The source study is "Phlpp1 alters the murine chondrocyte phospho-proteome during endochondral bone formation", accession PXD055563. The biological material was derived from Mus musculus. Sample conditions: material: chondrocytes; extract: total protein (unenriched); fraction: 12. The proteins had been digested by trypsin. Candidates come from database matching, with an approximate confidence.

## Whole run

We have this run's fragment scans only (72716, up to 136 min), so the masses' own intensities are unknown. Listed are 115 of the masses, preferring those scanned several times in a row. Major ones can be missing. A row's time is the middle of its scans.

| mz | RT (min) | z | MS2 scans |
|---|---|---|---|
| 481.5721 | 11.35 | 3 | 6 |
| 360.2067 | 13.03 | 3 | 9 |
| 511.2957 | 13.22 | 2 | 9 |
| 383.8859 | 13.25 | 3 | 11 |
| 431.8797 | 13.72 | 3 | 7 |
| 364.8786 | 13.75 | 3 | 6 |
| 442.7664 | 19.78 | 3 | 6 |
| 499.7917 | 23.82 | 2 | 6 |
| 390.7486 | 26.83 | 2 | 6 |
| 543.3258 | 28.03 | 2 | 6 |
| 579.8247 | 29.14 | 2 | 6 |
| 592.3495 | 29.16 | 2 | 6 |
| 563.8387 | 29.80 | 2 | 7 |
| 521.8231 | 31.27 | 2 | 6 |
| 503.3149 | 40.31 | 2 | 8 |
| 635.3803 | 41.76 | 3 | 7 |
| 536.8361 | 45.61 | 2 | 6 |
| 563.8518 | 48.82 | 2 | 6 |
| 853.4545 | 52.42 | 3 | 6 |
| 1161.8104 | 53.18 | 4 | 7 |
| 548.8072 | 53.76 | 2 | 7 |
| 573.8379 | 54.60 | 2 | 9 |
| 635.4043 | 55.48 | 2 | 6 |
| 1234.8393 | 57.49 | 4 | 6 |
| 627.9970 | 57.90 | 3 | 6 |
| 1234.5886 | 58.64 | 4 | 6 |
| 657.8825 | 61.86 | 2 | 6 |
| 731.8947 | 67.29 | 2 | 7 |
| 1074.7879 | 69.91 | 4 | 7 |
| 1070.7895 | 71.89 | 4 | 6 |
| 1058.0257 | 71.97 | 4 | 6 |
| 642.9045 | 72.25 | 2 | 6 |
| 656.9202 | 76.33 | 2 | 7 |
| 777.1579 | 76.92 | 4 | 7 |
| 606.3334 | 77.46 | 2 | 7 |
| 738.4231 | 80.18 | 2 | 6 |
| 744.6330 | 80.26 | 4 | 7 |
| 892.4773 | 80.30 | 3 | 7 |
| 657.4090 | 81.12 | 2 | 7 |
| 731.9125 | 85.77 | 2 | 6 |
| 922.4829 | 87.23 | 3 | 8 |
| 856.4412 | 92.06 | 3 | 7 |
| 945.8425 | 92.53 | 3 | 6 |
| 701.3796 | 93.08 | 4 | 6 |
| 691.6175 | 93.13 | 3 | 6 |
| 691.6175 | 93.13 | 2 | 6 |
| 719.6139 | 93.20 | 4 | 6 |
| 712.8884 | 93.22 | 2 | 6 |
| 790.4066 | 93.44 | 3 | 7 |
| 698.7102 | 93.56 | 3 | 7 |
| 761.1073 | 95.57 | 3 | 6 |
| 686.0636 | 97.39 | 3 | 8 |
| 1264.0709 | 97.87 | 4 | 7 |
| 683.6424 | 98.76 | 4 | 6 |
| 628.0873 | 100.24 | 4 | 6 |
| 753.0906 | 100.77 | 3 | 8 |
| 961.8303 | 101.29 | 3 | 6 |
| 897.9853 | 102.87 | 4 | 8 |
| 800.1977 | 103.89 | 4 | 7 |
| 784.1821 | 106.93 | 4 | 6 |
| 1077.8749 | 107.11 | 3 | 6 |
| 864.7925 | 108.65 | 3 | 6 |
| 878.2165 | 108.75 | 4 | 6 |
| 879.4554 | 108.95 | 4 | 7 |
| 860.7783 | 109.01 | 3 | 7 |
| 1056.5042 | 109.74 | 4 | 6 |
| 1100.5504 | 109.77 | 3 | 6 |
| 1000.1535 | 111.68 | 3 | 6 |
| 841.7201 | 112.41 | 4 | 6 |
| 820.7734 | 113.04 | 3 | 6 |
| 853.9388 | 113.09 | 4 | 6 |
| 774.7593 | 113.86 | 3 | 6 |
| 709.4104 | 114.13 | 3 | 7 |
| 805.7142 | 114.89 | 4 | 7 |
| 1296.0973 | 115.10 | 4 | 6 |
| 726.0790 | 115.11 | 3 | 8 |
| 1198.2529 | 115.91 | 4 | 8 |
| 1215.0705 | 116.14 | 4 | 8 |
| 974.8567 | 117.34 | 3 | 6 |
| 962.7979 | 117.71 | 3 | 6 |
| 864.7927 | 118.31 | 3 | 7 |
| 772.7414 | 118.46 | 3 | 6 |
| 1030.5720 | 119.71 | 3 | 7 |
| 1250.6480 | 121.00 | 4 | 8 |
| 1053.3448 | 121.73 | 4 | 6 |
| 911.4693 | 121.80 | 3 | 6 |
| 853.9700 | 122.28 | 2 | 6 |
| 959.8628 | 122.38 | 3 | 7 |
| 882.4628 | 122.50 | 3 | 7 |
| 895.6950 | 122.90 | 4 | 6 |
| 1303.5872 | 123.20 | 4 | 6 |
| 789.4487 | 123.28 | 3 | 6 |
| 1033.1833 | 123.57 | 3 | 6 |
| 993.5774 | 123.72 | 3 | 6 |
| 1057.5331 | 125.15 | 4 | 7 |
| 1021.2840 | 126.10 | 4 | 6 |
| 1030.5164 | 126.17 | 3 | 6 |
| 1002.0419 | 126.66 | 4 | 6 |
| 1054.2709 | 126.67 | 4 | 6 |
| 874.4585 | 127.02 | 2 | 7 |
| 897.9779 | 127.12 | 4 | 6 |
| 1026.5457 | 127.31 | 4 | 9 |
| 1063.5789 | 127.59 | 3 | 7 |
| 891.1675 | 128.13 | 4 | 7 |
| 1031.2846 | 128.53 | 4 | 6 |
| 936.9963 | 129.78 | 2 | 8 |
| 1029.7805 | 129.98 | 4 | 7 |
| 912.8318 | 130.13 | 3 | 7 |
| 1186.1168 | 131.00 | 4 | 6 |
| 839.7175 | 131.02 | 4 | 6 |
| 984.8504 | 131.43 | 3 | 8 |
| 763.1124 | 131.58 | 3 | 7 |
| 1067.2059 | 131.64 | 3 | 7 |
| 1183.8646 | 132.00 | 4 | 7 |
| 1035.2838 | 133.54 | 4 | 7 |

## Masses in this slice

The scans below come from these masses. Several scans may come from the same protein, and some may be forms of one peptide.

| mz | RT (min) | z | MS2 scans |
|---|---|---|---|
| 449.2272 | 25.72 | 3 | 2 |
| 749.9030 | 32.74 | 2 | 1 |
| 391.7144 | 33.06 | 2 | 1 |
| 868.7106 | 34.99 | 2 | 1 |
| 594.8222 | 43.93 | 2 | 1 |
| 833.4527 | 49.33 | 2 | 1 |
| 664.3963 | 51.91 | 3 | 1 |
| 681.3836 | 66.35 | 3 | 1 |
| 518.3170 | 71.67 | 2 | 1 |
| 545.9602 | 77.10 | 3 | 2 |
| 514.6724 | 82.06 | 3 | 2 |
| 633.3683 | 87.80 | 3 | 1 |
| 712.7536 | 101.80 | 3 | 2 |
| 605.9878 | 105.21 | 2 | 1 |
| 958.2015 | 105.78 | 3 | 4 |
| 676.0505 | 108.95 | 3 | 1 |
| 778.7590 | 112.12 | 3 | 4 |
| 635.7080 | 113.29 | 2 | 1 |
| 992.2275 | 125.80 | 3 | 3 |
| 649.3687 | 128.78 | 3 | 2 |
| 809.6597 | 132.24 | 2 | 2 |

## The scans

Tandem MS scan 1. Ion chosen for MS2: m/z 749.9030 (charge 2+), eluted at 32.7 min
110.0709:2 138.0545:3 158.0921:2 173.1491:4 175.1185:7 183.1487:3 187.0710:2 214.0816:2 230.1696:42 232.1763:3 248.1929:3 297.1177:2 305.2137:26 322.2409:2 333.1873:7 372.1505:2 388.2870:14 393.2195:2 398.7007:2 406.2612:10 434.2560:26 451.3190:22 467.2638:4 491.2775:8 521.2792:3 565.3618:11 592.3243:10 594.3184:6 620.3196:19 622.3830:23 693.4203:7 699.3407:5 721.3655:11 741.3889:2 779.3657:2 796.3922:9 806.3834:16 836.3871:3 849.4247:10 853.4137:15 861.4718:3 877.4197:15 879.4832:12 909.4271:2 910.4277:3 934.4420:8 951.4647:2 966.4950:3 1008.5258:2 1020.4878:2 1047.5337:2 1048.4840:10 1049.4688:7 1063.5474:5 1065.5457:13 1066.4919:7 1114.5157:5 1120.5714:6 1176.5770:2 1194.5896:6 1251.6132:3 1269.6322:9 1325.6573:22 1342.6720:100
Plausible peptides: {"[+304.2071]-EGEEGAGNK[+304.2071]": "99%"}
From: Protein PBDC1 (Pbdc1, Q9D0B6)
Peak labels: intact tag at 305.2137, a1 at 406.2612, b1 at 434.2560, y1 at 451.3190, b2 at 491.2775, y2 at 565.3618, a3 at 592.3243, b3 at 620.3196, y3 at 622.3830, y4 at 693.4203, p-17^2 at 741.3889, b5 at 806.3834, a6 at 849.4247, y6-18 at 861.4718, b6 at 877.4197, y6 at 879.4832, b7 at 934.4420, y7 at 1008.5258, a8 at 1020.4878, y8-18 at 1047.5337, b8 at 1048.4840, y8 at 1065.5457

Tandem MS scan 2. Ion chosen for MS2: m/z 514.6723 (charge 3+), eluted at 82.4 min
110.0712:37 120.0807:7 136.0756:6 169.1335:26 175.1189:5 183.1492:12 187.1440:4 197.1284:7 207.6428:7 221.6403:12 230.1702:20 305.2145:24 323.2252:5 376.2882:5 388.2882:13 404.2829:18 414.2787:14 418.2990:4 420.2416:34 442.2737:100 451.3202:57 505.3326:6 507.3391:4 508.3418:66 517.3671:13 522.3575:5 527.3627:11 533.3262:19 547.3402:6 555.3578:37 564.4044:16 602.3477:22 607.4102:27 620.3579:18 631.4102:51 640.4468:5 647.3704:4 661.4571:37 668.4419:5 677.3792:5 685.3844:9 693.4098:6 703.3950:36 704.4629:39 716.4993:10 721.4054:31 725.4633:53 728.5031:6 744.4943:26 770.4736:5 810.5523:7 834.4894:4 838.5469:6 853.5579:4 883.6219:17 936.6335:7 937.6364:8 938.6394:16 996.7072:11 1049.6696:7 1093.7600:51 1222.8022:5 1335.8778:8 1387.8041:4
Plausible peptides: {"[+304.2071]-VLNLHPLK[+304.2071]": "99%"}
From: General transcription factor 3C polypeptide 1 (Gtf3c1, Q8K284)
Peak labels: imm. H at 110.0712, intact tag at 305.2145, a1 at 376.2882, b1 at 404.2829, y1 at 451.3202, b2 at 517.3671, y2 at 564.4044, b3 at 631.4102, y3 at 661.4571, a4 at 716.4993, b4 at 744.4943

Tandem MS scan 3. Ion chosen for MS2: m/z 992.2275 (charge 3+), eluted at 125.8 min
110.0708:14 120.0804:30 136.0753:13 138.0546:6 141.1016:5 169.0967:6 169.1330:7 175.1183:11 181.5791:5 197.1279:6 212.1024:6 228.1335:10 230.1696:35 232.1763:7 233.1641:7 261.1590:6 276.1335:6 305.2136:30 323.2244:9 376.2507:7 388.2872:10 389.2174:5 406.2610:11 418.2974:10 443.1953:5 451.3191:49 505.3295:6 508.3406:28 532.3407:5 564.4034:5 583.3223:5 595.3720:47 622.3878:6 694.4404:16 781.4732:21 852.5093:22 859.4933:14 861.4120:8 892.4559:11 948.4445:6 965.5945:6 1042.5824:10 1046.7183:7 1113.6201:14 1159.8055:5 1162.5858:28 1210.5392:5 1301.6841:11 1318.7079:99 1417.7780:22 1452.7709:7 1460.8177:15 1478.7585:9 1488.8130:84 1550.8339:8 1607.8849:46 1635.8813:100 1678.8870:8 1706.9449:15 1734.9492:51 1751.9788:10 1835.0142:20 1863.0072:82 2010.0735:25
Plausible peptides: {"[+304.2071]-TVTNRPVMDVAFVQFLASVSGK[+304.2071]": "99%"}
From: BOS complex subunit NOMO1 (Nomo1, Q6GQT9)
Peak labels: imm. F at 120.0804, int. PV-28 at 169.1330, int. PV at 197.1279, int. VQ at 228.1335, int. FL-28 at 233.1641, int. FL at 261.1590, int. QF at 276.1335, intact tag at 305.2136, int. QFL at 389.2174, b1 at 406.2610, int. PVMD at 443.1953, y1 at 451.3191, b2 at 505.3295, y2 at 508.3406, y3 at 595.3720, y4 at 694.4404, y5 at 781.4732, y6 at 852.5093, b5-17 at 859.4933, y7 at 965.5945, b9-17 at 1301.6841, b9 at 1318.7079, b10 at 1417.7780, a11 at 1460.8177, b11 at 1488.8130, a12 at 1607.8849, b12 at 1635.8813, a13 at 1706.9449, b13 at 1734.9492, a14 at 1835.0142, b14 at 1863.0072, b15 at 2010.0735

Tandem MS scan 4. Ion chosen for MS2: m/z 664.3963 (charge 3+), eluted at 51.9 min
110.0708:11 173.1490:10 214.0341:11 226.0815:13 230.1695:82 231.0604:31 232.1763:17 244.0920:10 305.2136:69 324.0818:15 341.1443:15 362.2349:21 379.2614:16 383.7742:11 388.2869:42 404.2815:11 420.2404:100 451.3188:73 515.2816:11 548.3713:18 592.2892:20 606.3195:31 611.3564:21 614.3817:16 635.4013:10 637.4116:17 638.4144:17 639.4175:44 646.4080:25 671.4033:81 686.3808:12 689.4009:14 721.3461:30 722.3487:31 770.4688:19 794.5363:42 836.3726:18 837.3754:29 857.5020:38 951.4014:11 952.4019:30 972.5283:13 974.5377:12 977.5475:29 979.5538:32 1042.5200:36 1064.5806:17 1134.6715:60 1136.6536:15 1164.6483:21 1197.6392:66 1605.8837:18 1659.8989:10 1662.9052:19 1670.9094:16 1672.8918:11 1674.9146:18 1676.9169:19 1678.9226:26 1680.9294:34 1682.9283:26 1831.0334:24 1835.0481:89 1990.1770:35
Plausible peptides: {"[+304.2071]-GK[+304.2071]PQDSVGYK[+304.2071]": "99%"}
From: Microsomal triglyceride transfer protein large subunit (Mttp, O08601)
Peak labels: intact tag at 305.2136, int. PQD at 341.1443, b1 at 362.2349, y1 at 451.3188, b6^2 at 611.3564, y2 at 614.3817, y3 at 671.4033, b8^2 at 689.4009, y4 at 770.4688, b2 at 794.5363, y5 at 857.5020, y6 at 972.5283, b5 at 1134.6715, y8 at 1197.6392

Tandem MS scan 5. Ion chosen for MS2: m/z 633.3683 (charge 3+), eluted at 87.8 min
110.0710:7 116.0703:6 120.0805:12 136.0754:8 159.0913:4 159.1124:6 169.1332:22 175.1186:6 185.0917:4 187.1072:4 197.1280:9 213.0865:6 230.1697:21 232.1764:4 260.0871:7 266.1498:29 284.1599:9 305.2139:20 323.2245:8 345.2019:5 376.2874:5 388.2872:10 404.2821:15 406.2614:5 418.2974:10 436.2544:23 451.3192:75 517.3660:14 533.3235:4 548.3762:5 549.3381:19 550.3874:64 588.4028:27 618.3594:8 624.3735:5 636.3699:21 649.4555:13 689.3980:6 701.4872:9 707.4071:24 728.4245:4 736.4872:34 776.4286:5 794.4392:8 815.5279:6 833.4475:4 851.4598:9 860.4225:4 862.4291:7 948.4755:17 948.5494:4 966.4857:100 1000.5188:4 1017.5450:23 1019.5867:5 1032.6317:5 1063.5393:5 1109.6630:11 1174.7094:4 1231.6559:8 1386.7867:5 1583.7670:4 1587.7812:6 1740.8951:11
Plausible peptides: {"[+304.2071]-MLSASGDPVSVVK[+304.2071]": "99%"}
From: Microsomal triglyceride transfer protein large subunit (Mttp, O08601)
Peak labels: int. VS-28 at 159.1124, int. PV-28 at 169.1332, int. DP-28 at 185.0917, int. VS at 187.1072, int. PV at 197.1280, int. DP at 213.0865, int. SGD at 260.0871, int. PVS-18 at 266.1498, int. PVS at 284.1599, intact tag at 305.2139, b1 at 436.2544, y1 at 451.3192, b2 at 549.3381, y2 at 550.3874, b3-18 at 618.3594, b3 at 636.3699, y3 at 649.4555, b4-18 at 689.3980, b4 at 707.4071, y4 at 736.4872, b5-18 at 776.4286, b5 at 794.4392, b6-18 at 833.4475, b6 at 851.4598, b7-18 at 948.4755, b7 at 966.4857, b8 at 1063.5393

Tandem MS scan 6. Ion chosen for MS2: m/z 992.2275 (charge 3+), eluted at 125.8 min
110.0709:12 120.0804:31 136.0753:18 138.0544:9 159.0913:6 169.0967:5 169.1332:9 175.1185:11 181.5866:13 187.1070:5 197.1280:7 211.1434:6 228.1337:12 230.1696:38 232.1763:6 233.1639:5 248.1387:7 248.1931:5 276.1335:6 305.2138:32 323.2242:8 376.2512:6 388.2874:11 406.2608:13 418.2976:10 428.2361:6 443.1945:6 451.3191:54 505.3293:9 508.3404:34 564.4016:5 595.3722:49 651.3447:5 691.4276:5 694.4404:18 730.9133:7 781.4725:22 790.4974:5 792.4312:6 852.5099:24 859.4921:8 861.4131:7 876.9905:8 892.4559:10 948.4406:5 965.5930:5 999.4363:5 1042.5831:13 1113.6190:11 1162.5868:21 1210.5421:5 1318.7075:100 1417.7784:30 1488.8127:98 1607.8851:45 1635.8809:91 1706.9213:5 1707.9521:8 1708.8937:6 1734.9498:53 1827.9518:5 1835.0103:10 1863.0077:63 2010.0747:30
The same precursor as scan 3 and at about the same time. Shared peaks include that scan's b15, y1, y2, y3, y4, y5, y6 and y7.
Plausible peptides: {"[+304.2071]-TVTNRPVMDVAFVQFLASVSGK[+304.2071]": "99%"}
From: BOS complex subunit NOMO1 (Nomo1, Q6GQT9)
Peak labels: imm. F at 120.0804, int. SV-18 at 169.0967, int. PV-28 at 169.1332, int. SV at 187.1070, int. PV at 197.1280, int. VQ at 228.1337, int. QF-28 at 248.1387, int. QF at 276.1335, intact tag at 305.2138, b1 at 406.2608, int. PVMD at 443.1945, y1 at 451.3191, b2 at 505.3293, y2 at 508.3404, y3 at 595.3722, b9-17^2 at 651.3447, y4 at 694.4404, y5 at 781.4725, y6 at 852.5099, b5-17 at 859.4921, y7 at 965.5930, b9 at 1318.7075, b10 at 1417.7784, b11 at 1488.8127, a12 at 1607.8851, b12 at 1635.8809, b13 at 1734.9498, a14 at 1835.0103, b14 at 1863.0077, b15 at 2010.0747

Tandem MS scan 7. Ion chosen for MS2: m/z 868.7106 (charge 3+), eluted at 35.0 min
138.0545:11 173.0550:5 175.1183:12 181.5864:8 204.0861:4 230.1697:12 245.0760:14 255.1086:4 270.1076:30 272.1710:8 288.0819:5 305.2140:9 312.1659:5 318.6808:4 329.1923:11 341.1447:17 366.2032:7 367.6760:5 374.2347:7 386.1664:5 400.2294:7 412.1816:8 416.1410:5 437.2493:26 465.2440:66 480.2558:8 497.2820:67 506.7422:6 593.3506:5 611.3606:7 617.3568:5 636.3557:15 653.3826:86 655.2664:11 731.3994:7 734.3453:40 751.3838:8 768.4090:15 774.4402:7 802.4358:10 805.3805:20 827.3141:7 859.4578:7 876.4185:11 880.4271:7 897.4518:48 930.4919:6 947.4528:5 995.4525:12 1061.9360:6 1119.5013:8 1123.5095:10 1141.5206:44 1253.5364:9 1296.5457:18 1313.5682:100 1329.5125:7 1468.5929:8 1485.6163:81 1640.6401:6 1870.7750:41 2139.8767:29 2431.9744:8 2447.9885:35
Plausible peptides: {"[+304.2071]-C[+57.0215]PGDAAAGDGDGDEDEDRPAGPR": "99%"}
From: Chondroadherin-like protein (Chadl, E9Q7T7)
Peak labels: int. GD at 173.0550, y1 at 175.1183, int. DE at 245.0760, int. PGD at 270.1076, y2 at 272.1710, int. DGD at 288.0819, intact tag at 305.2140, y3-17 at 312.1659, y6-17^2 at 318.6808, y3 at 329.1923, int. PGDA at 341.1447, y4 at 400.2294, int. PGDAA at 412.1816, a1 at 437.2493, b1 at 465.2440, y5-17 at 480.2558, y5 at 497.2820, y9^2 at 506.7422, y6-17 at 636.3557, y6 at 653.3826, b4 at 734.3453, y7-17 at 751.3838, y7 at 768.4090, b5 at 805.3805, b6 at 876.4185, y8-17 at 880.4271, y8 at 897.4518, b7 at 947.4528, y9-17 at 995.4525, y22-17^2 at 1061.9360, b9 at 1119.5013, y10-18 at 1123.5095, y10 at 1141.5206, y12-17 at 1296.5457, y12 at 1313.5682, y14-17 at 1468.5929, y14 at 1485.6163, y16-17 at 1640.6401, y19 at 1870.7750, y22 at 2139.8767

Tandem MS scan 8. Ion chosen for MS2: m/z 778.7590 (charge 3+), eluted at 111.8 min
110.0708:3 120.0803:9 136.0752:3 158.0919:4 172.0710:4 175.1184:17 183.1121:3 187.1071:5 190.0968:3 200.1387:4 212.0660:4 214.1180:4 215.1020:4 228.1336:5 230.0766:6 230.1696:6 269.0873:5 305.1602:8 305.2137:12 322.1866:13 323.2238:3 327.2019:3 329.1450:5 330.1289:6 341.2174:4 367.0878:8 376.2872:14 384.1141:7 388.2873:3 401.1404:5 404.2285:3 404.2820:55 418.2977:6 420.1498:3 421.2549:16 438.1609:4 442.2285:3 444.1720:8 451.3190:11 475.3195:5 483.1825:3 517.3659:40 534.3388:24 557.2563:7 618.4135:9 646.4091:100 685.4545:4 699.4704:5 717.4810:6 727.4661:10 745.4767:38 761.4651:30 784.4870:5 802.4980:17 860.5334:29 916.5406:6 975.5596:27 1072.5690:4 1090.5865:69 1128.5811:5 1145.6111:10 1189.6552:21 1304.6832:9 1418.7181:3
Plausible peptides: {"[+304.2071]-VIEVGNNDVDDVNIIVFR": "99%"}
From: BOS complex subunit NOMO1 (Nomo1, Q6GQT9)
Peak labels: imm. F at 120.0803, y1-17 at 158.0919, int. GN at 172.0710, y1 at 175.1184, int. DV-28 at 187.1071, int. NI-28 at 200.1387, int. VN at 214.1180, int. DV at 215.1020, int. NI at 228.1336, int. ND at 230.0766, y2-17 at 305.1602, intact tag at 305.2137, y2 at 322.1866, int. VNI at 327.2019, int. NDV at 329.1450, int. DVD at 330.1289, int. NII at 341.2174, a1 at 376.2872, int. GNND at 401.1404, y3-17 at 404.2285, b1 at 404.2820, y3 at 421.2549, int. DVNI at 442.2285, int. NDVD at 444.1720, b2 at 517.3659, y4 at 534.3388, a3 at 618.4135, b3 at 646.4091, a4 at 717.4810, b4-18 at 727.4661, b4 at 745.4767, y6 at 761.4651, b5-18 at 784.4870, b5 at 802.4980, y7 at 860.5334, b6 at 916.5406, y8 at 975.5596, y9-18 at 1072.5690, y9 at 1090.5865, b8-17 at 1128.5811, b8 at 1145.6111, y10 at 1189.6552, y11 at 1304.6832, y12 at 1418.7181

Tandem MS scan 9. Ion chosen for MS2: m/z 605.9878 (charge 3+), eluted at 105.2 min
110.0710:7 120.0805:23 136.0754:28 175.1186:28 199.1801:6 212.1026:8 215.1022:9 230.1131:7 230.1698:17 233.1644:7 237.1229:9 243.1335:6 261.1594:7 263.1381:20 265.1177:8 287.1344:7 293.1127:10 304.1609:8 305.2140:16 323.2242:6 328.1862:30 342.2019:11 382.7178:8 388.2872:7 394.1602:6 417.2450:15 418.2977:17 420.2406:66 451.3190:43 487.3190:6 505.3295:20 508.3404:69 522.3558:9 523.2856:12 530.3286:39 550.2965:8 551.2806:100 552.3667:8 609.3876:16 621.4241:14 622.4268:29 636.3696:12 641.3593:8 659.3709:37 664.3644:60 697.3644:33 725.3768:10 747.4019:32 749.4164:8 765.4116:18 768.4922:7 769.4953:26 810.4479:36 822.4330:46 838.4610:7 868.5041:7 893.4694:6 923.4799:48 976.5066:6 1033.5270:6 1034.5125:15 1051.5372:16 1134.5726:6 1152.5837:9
Plausible peptides: {"[+304.2071]-DMLTQTYELIER": "99%"}
From: General transcription factor 3C polypeptide 1 (Gtf3c1, Q8K284)
Peak labels: imm. Y at 136.0754, y1 at 175.1186, int. TQ-18 at 212.1026, int. TQ at 230.1131, int. TY-28 at 237.1229, int. EL at 243.1335, int. TY at 265.1177, y2-17 at 287.1344, int. YE at 293.1127, y2 at 304.1609, intact tag at 305.2140, int. TYE at 394.1602, y3 at 417.2450, b1 at 420.2406, a2 at 523.2856, y4 at 530.3286, b2 at 551.2806, a3 at 636.3696, y5-18 at 641.3593, y5 at 659.3709, b3 at 664.3644, b4-18 at 747.4019, b4 at 765.4116, y6 at 822.4330, b5 at 893.4694, y7 at 923.4799, b6-18 at 976.5066, y8-18 at 1033.5270, y8-17 at 1034.5125, y8 at 1051.5372, y9-18 at 1134.5726, y9 at 1152.5837

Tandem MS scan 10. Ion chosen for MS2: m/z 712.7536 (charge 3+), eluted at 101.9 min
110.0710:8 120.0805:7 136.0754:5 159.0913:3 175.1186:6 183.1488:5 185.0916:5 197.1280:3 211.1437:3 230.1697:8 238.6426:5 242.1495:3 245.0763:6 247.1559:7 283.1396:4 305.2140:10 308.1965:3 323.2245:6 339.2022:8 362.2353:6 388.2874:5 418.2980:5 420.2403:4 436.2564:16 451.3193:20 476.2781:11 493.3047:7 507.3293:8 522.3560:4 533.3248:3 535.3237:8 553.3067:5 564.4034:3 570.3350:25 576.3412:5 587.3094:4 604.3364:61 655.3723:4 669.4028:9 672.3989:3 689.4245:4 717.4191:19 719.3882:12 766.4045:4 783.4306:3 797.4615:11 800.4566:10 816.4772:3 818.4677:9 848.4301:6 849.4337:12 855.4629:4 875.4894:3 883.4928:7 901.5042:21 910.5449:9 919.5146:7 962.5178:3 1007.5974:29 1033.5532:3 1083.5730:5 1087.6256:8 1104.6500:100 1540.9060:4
Plausible peptides: {"[+304.2071]-GNQLTTLPPLQVPGQLR": "99%"}
From: Chondroadherin-like protein (Chadl, E9Q7T7)
Peak labels: y1 at 175.1186, int. LP-28 at 183.1488, int. VP at 197.1280, int. LP at 211.1437, int. QL at 242.1495, int. PGQ at 283.1396, intact tag at 305.2140, int. LPP at 308.1965, int. PLQ at 339.2022, b1 at 362.2353, int. PPLQ at 436.2564, b2 at 476.2781, int. PPLQV at 535.3237, y5-17 at 553.3067, y5 at 570.3350, a3 at 576.3412, b3-17 at 587.3094, b3 at 604.3364, y6 at 669.4028, a4 at 689.4245, b4 at 717.4191, y7 at 797.4615, b5-18 at 800.4566, b5 at 818.4677, b6-18 at 901.5042, y8 at 910.5449, b6 at 919.5146, y9 at 1007.5974, y10-17 at 1087.6256, y10 at 1104.6500

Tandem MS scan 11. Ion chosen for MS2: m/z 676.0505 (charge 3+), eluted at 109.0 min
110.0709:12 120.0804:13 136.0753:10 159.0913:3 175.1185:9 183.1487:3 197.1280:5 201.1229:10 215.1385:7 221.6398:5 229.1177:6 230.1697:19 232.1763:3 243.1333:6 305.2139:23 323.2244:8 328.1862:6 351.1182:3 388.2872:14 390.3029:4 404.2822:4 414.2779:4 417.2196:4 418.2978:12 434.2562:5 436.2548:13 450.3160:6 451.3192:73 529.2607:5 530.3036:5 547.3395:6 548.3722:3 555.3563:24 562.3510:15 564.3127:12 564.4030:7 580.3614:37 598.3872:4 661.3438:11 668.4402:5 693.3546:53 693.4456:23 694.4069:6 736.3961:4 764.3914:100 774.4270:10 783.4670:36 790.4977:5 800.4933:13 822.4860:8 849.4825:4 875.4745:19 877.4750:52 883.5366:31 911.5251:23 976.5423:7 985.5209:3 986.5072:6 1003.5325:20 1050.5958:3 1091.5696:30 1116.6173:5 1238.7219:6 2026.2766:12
Plausible peptides: {"[+304.2071]-MQEALVDLELEK[+304.2071]": "99%"}
From: Mitotic spindle assembly checkpoint protein MAD1 (Mad1l1, Q9WTX8)
Peak labels: int. DL-28 at 201.1229, int. LE-28 at 215.1385, int. DL at 229.1177, int. LE at 243.1333, intact tag at 305.2139, int. LVD at 328.1862, b1 at 436.2548, y1 at 451.3192, y2-18 at 562.3510, b2 at 564.3127, y2 at 580.3614, b3 at 693.3546, y3 at 693.4456, a4 at 736.3961, b4 at 764.3914, y4 at 822.4860, a5 at 849.4825, b5 at 877.4750, b6 at 976.5423, y6 at 1050.5958, b7 at 1091.5696

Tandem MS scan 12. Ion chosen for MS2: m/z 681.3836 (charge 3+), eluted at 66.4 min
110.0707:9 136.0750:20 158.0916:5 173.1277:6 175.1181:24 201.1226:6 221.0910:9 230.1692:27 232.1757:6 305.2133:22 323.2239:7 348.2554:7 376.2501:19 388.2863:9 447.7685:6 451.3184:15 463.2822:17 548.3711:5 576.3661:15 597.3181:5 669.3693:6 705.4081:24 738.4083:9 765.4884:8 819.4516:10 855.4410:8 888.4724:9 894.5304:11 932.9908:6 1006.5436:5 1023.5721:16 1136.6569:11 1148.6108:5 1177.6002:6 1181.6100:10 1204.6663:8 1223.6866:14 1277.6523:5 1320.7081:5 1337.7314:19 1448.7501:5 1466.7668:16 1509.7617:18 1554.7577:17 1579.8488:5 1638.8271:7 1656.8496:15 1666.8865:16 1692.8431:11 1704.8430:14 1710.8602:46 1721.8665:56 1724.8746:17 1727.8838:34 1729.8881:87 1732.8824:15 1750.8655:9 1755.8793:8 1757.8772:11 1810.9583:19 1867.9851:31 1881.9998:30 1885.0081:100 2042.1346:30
Plausible peptides: {"[+304.2071]-ASLENSLEETK[+304.2071]GR": "99%"}
From: Keratin, type I cytoskeletal 14 (KRT14, P02533, Homo sapiens) (or a close relative), a common contaminant
Peak labels: y1-17 at 158.0916, y1 at 175.1181, intact tag at 305.2133, a1 at 348.2554, b1 at 376.2501, y5^2 at 447.7685, b2 at 463.2822, a3 at 548.3711, b3 at 576.3661, y9^2 at 669.3693, b4 at 705.4081, y4 at 765.4884, b5 at 819.4516, b6-18 at 888.4724, y5 at 894.5304, y6-17 at 1006.5436, y6 at 1023.5721, y7 at 1136.6569, b8 at 1148.6108, y8 at 1223.6866, b9 at 1277.6523, y9-17 at 1320.7081, y9 at 1337.7314, y10-18 at 1448.7501, y10 at 1466.7668, y11 at 1579.8488, y12 at 1666.8865, p at 2042.1346

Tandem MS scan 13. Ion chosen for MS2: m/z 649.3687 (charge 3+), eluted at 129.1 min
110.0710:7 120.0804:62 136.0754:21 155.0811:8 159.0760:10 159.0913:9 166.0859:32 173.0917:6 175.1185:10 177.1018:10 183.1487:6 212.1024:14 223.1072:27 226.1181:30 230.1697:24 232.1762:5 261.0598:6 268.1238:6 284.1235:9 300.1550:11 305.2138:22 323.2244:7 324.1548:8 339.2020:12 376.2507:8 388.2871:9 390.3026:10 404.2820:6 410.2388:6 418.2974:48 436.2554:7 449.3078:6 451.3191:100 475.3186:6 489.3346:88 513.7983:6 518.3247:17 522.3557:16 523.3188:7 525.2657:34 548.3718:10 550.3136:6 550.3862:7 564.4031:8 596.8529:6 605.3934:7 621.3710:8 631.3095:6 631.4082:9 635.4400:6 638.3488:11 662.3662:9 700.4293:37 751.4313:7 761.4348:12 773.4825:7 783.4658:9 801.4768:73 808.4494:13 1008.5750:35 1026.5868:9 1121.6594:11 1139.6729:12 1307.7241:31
Plausible peptides: {"[+304.2071]-IAPNTPQLADLIATGF": "99%"}
From: BOS complex subunit NOMO1 (Nomo1, Q6GQT9)
Peak labels: imm. F at 120.0804, int. AT-18 at 155.0811, int. TG at 159.0760, y1 at 166.0859, int. AT at 173.0917, int. PN at 212.1024, y2 at 223.1072, int. PQ at 226.1181, int. LAD at 300.1550, intact tag at 305.2138, y3 at 324.1548, int. PQL at 339.2020, a1 at 390.3026, int. PQLA at 410.2388, b1 at 418.2974, b2 at 489.3346, int. PQLAD at 525.2657, int. PQLADL at 638.3488, b4 at 700.4293, a5 at 773.4825, b5-18 at 783.4658, b5 at 801.4768, b7-18 at 1008.5750, b7 at 1026.5868, b8-18 at 1121.6594, b8 at 1139.6729, b10-18 at 1307.7241

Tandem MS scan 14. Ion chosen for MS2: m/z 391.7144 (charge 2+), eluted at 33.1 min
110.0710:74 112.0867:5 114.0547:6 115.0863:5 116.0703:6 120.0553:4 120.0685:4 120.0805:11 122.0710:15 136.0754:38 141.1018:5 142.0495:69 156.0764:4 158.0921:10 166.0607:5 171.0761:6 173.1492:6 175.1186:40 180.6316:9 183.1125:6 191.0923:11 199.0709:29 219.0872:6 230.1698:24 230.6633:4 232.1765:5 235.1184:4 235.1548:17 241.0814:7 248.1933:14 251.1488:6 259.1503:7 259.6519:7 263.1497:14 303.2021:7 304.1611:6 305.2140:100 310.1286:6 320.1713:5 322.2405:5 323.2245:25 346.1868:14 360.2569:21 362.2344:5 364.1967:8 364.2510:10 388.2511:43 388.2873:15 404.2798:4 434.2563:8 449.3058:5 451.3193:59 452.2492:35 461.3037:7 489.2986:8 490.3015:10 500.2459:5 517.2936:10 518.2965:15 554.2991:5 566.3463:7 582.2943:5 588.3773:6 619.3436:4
Plausible peptides: no reliable match

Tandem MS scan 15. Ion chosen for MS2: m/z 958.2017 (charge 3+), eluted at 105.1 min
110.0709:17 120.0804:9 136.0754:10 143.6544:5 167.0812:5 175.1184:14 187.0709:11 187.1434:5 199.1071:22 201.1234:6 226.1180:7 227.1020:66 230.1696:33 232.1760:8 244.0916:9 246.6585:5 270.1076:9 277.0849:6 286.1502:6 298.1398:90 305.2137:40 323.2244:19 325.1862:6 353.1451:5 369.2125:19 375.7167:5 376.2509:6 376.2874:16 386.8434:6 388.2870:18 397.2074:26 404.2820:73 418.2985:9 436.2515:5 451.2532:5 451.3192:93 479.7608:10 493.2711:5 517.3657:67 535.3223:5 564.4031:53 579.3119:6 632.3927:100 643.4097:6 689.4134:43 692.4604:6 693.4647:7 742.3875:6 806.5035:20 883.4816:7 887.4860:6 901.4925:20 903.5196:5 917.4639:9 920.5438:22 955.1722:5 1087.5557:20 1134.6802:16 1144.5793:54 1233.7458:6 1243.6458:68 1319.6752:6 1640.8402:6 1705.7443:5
Plausible peptides: {"[+304.2071]-VLN[+0.9840]GPDGEGVPEAVVTLNNQIK[+304.2071]": "99%"}
From: BOS complex subunit NOMO1 (Nomo1, Q6GQT9)
Peak labels: int. GE at 187.0709, int. PE-28 at 199.1071, int. VT at 201.1234, int. PE at 227.1020, int. GEG at 244.0916, int. N[+0.9840]GP at 270.1076, int. PEA at 298.1398, intact tag at 305.2137, a1 at 376.2874, int. VPEA at 397.2074, b1 at 404.2820, y1 at 451.3192, b2 at 517.3657, y2 at 564.4031, b3 at 632.3927, b4 at 689.4134, y3 at 692.4604, y4 at 806.5035, b6-18 at 883.4816, b6 at 901.4925, y5-17 at 903.5196, y5 at 920.5438, b8 at 1087.5557, y7 at 1134.6802, b9 at 1144.5793, y8 at 1233.7458, b10 at 1243.6458

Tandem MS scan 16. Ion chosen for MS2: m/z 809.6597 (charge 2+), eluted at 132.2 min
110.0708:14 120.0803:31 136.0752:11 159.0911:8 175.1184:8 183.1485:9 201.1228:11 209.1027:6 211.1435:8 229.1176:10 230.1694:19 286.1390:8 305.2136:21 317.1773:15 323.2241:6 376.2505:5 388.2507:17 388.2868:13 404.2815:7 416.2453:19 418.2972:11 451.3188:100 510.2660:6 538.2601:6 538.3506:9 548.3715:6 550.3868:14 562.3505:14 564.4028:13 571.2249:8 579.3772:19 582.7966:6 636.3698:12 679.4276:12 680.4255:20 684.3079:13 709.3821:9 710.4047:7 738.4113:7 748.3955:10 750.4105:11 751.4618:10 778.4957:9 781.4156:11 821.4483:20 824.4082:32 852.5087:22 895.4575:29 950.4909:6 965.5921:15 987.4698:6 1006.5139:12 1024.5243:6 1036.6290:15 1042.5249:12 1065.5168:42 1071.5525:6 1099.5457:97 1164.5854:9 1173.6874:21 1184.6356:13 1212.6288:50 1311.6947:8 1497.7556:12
Plausible peptides: none found

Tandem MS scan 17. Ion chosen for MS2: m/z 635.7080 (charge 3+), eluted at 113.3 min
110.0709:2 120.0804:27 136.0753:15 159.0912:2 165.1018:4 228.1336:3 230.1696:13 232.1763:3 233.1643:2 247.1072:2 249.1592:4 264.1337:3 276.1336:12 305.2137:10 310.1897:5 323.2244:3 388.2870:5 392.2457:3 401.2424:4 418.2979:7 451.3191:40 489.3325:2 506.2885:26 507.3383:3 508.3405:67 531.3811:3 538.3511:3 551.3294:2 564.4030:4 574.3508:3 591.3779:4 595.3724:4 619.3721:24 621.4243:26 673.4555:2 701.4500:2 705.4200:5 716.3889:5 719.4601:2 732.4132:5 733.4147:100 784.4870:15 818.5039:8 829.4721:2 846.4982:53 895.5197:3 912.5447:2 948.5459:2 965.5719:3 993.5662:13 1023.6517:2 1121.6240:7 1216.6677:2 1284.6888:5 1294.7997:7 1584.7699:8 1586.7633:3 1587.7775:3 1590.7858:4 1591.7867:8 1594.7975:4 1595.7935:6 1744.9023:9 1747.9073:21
Plausible peptides: {"[+304.2071]-SNLNIFQYIGK[+304.2071]": "99%"}
From: Microsomal triglyceride transfer protein large subunit (Mttp, O08601)
Peak labels: imm. F at 120.0804, imm. Y at 136.0753, int. NL at 228.1336, int. FQ at 276.1336, intact tag at 305.2137, b1 at 392.2457, y1 at 451.3191, b2 at 506.2885, y2 at 508.3405, a3 at 591.3779, b3 at 619.3721, y3 at 621.4243, a4 at 705.4200, b4-17 at 716.3889, b4 at 733.4147, y4 at 784.4870, a5 at 818.5039, b5-17 at 829.4721, b5 at 846.4982, y5-17 at 895.5197, y5 at 912.5447, a6 at 965.5719, b6 at 993.5662, b7 at 1121.6240, b8 at 1284.6888

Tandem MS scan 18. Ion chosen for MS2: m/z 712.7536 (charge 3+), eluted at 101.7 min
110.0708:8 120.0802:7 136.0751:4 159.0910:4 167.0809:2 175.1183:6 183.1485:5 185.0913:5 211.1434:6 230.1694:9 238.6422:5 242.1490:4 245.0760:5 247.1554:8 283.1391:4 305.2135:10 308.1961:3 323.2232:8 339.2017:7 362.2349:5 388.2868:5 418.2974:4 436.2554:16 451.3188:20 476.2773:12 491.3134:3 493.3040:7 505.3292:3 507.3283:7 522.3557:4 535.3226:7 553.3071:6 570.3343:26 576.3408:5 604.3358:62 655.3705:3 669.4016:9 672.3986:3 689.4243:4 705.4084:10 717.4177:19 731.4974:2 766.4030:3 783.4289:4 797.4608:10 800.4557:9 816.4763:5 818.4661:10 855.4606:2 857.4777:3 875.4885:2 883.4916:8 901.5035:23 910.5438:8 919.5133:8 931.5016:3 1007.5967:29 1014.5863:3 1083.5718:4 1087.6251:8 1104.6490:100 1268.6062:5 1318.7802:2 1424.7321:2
The same precursor as scan 10 and at about the same time. Recurring here: that scan's b6, y1, y5, y6, y7, y8, y9 and y10.
Plausible peptides: {"[+304.2071]-GNQLTTLPPLQVPGQLR": "99%"}
From: Chondroadherin-like protein (Chadl, E9Q7T7)
Peak labels: y1 at 175.1183, int. LP-28 at 183.1485, int. LP at 211.1434, int. QL at 242.1490, int. PGQ at 283.1391, intact tag at 305.2135, int. LPP at 308.1961, int. PLQ at 339.2017, b1 at 362.2349, int. PPLQ at 436.2554, b2 at 476.2773, int. PPLQV at 535.3226, y5-17 at 553.3071, y5 at 570.3343, a3 at 576.3408, b3 at 604.3358, y6 at 669.4016, a4 at 689.4243, b4 at 717.4177, y7 at 797.4608, b5-18 at 800.4557, b5 at 818.4661, b6-18 at 901.5035, y8 at 910.5438, b6 at 919.5133, y9 at 1007.5967, b7-18 at 1014.5863, y10-17 at 1087.6251, y10 at 1104.6490, y12 at 1318.7802

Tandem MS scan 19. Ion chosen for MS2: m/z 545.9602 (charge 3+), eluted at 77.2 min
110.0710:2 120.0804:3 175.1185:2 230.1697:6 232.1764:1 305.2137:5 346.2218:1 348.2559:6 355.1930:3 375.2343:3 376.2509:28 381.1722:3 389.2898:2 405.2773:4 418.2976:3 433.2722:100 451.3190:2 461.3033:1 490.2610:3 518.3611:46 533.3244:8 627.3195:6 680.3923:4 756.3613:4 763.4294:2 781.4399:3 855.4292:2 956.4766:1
Plausible peptides: {"[+304.2071]-LDFTVEHDSLR": "99%"}
From: BOS complex subunit NOMO1 (Nomo1, Q6GQT9)
Peak labels: imm. H at 110.0710, imm. F at 120.0804, y1 at 175.1185, intact tag at 305.2137, y3 at 375.2343, b1 at 418.2976, y4 at 490.2610, b2 at 533.3244, y5 at 627.3195, b3 at 680.3923, y6 at 756.3613, b4-18 at 763.4294, b4 at 781.4399, y7 at 855.4292, y8 at 956.4766

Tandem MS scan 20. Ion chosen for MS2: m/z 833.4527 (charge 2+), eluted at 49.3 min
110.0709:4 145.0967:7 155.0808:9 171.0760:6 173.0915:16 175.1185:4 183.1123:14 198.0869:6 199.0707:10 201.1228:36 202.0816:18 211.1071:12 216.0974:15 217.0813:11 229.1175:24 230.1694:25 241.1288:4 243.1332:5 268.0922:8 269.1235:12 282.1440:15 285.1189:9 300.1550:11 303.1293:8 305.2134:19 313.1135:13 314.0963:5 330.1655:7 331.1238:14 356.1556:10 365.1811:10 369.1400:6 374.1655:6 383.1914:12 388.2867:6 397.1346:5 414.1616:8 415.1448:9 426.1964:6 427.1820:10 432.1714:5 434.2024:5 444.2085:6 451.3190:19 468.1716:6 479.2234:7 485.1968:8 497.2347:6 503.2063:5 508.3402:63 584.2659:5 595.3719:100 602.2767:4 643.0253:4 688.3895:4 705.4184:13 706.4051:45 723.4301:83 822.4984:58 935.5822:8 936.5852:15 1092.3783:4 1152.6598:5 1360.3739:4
Plausible peptides: {"EVATNSELVQSGK[+304.2071]": "99%"}
From: Keratin, type I cytoskeletal 14 (KRT14, P02533, Homo sapiens) (or a close relative), a common contaminant
Peak labels: int. AT-28 at 145.0967, int. AT-18 at 155.0808, int. AT at 173.0915, int. TN-18 at 198.0869, int. SE-18 at 199.0707, a2 at 201.1228, int. NS at 202.0816, b2-18 at 211.1071, int. TN at 216.0974, int. SE at 217.0813, b2 at 229.1175, int. EL at 243.1332, b3-18 at 282.1440, int. TNS-18 at 285.1189, b3 at 300.1550, int. TNS at 303.1293, intact tag at 305.2134, int. NSE-18 at 313.1135, int. SEL at 330.1655, int. NSE at 331.1238, int. ATNS at 374.1655, b4-18 at 383.1914, int. TNSE at 432.1714, int. NSEL at 444.2085, y1 at 451.3190, b5-18 at 497.2347, y2 at 508.3402, b6-18 at 584.2659, y3 at 595.3719, b6 at 602.2767, y4-18 at 705.4184, y4-17 at 706.4051, y4 at 723.4301, y5 at 822.4984, y6 at 935.5822

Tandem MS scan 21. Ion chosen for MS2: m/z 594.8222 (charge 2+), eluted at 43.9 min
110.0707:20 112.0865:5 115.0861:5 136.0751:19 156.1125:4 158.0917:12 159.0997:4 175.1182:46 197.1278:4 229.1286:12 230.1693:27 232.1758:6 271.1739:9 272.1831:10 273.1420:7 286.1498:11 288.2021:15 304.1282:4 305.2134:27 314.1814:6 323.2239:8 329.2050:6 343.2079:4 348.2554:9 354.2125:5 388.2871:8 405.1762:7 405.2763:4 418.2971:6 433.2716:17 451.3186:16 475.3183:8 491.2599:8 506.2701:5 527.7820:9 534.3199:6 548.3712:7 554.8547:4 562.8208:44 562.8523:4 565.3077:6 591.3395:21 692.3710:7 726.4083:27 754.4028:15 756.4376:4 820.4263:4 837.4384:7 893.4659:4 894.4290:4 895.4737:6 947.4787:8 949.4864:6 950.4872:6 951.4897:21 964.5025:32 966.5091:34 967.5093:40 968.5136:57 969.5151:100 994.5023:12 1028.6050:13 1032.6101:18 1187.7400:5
Plausible peptides: {"[+304.2071]-QTGYM[+15.9949]LR": "99%"}
From: BOS complex subunit NOMO1 (Nomo1, Q6GQT9)
Peak labels: imm. R-17 at 112.0865, imm. Y at 136.0751, y1-17 at 158.0917, y1 at 175.1182, y2-17 at 271.1739, y2 at 288.2021, intact tag at 305.2134, a1 at 405.2763, b1 at 433.2716, b2 at 534.3199, p-64^2 at 562.8208, b3 at 591.3395, y6-64 at 692.3710, a4 at 726.4083, b4 at 754.4028, b5-64 at 837.4384

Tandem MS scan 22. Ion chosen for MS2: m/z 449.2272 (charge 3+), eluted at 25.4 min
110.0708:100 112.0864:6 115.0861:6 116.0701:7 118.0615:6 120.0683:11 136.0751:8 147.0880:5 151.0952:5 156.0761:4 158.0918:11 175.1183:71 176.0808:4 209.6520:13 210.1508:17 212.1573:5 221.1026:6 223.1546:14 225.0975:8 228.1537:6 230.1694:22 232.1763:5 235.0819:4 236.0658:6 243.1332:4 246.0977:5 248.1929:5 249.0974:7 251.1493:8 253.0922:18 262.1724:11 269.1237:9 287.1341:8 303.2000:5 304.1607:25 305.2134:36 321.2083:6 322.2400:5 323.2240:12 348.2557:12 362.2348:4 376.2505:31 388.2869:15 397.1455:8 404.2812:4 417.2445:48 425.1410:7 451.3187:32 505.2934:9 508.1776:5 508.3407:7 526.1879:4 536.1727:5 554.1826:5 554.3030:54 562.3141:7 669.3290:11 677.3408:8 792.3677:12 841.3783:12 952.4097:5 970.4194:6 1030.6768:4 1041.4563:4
Plausible peptides: {"[+304.2071]-AEGN[+0.9840]DHIER": "99%"}
From: BOS complex subunit NOMO1 (Nomo1, Q6GQT9)
Peak labels: imm. H at 110.0708, imm. R-17 at 112.0864, y1-17 at 158.0918, y1 at 175.1183, int. HI-28 at 223.1546, int. DH-28 at 225.0975, int. IE at 243.1332, int. HI at 251.1493, int. DH at 253.0922, y2-17 at 287.1341, y2 at 304.1607, intact tag at 305.2134, a1 at 348.2557, b1 at 376.2505, y3 at 417.2445, int. GN[+0.9840]DH at 425.1410, b2 at 505.2934, y4 at 554.3030, b3 at 562.3141, y5 at 669.3290, b4 at 677.3408, b5 at 792.3677, y7 at 841.3783, y8-18 at 952.4097, y8 at 970.4194

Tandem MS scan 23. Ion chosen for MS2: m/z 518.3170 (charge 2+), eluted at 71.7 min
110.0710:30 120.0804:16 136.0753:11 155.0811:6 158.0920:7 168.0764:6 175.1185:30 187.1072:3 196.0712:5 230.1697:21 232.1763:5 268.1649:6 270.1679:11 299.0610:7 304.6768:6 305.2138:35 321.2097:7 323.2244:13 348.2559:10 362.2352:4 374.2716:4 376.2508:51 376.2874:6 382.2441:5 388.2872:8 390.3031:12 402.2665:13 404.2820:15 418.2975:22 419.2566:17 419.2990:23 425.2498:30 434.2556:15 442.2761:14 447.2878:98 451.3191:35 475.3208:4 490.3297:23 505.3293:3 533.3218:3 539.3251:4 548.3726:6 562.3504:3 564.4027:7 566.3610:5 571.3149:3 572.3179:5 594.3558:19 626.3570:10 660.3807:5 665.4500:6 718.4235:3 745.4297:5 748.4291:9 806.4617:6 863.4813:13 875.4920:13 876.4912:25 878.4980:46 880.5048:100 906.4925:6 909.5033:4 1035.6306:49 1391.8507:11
Plausible peptides: {"[+304.2071]-AAFPGLR": "45%"}
From: Chondroadherin-like protein (Chadl, E9Q7T7), if the peptide is right
Peak labels: imm. F at 120.0804, y1-17 at 158.0920, y1 at 175.1185, int. PGL at 268.1649, intact tag at 305.2138, a1 at 348.2559, b1 at 376.2508, y4-17 at 425.2498, y4 at 442.2761, b2 at 447.2878, a3 at 566.3610, y5-17 at 572.3179, b3 at 594.3558, y6 at 660.3807, b5 at 748.4291, p at 1035.6306

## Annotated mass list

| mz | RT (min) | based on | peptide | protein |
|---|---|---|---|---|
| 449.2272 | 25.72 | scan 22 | [+304.2071]-AEGN[+0.9840]DHIER | Nomo1 |
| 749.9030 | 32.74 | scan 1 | [+304.2071]-EGEEGAGNK[+304.2071] | Pbdc1 |
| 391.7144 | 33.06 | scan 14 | unknown | - |
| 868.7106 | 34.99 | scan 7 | [+304.2071]-C[+57.0215]PGDAAAGDGDGDEDEDRPAGPR | Chadl |
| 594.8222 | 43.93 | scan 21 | [+304.2071]-QTGYM[+15.9949]LR | Nomo1 |
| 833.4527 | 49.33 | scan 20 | EVATNSELVQSGK[+304.2071] | KRT14 of Homo sapiens (or a close relative), a contaminant |
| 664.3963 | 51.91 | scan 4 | [+304.2071]-GK[+304.2071]PQDSVGYK[+304.2071] | Mttp |
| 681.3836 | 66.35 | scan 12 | [+304.2071]-ASLENSLEETK[+304.2071]GR | KRT14 of Homo sapiens (or a close relative), a contaminant |
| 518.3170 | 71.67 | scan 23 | [+304.2071]-AAFPGLR (only a guess) | Chadl, if the peptide is right |
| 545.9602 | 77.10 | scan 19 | [+304.2071]-LDFTVEHDSLR | Nomo1 |
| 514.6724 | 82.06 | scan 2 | [+304.2071]-VLNLHPLK[+304.2071] | Gtf3c1 |
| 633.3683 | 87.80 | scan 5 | [+304.2071]-MLSASGDPVSVVK[+304.2071] | Mttp |
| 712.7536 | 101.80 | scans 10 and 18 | [+304.2071]-GNQLTTLPPLQVPGQLR | Chadl |
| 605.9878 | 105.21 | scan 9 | [+304.2071]-DMLTQTYELIER | Gtf3c1 |
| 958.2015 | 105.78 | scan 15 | [+304.2071]-VLN[+0.9840]GPDGEGVPEAVVTLNNQIK[+304.2071] | Nomo1 |
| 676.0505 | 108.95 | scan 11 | [+304.2071]-MQEALVDLELEK[+304.2071] | Mad1l1 |
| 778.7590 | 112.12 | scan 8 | [+304.2071]-VIEVGNNDVDDVNIIVFR | Nomo1 |
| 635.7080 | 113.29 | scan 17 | [+304.2071]-SNLNIFQYIGK[+304.2071] | Mttp |
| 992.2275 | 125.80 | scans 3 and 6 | [+304.2071]-TVTNRPVMDVAFVQFLASVSGK[+304.2071] | Nomo1 |
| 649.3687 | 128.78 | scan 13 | [+304.2071]-IAPNTPQLADLIATGF | Nomo1 |
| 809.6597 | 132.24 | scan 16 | unknown | - |

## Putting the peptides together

- Scans 2 and 9: 2 peptides of General transcription factor 3C polypeptide 1 (Gtf3c1, Q8K284). These scans cover residues 370-381 and 527-534 of its 2101 residues.
- Scans 3, 6, 8, 13, 15, 19, 21 and 22: 7 peptides of BOS complex subunit NOMO1 (Nomo1, Q6GQT9). These scans cover residues 301-311, 327-348, 385-400, 479-500, 579-585, 1012-1020 and 1027-1044 of its 1214 residues.
- Scans 4, 5 and 17: 3 peptides of Microsomal triglyceride transfer protein large subunit (Mttp, O08601). These scans cover residues 49-58, 645-655 and 716-728 of its 894 residues.
- Scans 7, 10 and 18: 2 peptides of Chondroadherin-like protein (Chadl, E9Q7T7). These scans cover residues 286-302 and 356-378 of its 748 residues. Scan 23 may belong here too.
- Scans 12 and 20: 2 peptides of Keratin, type I cytoskeletal 14 (KRT14, P02533, Homo sapiens), a common contaminant. These scans cover residues 316-328 and 353-365 of its 472 residues. 1 of the peptides could also come from a close relative.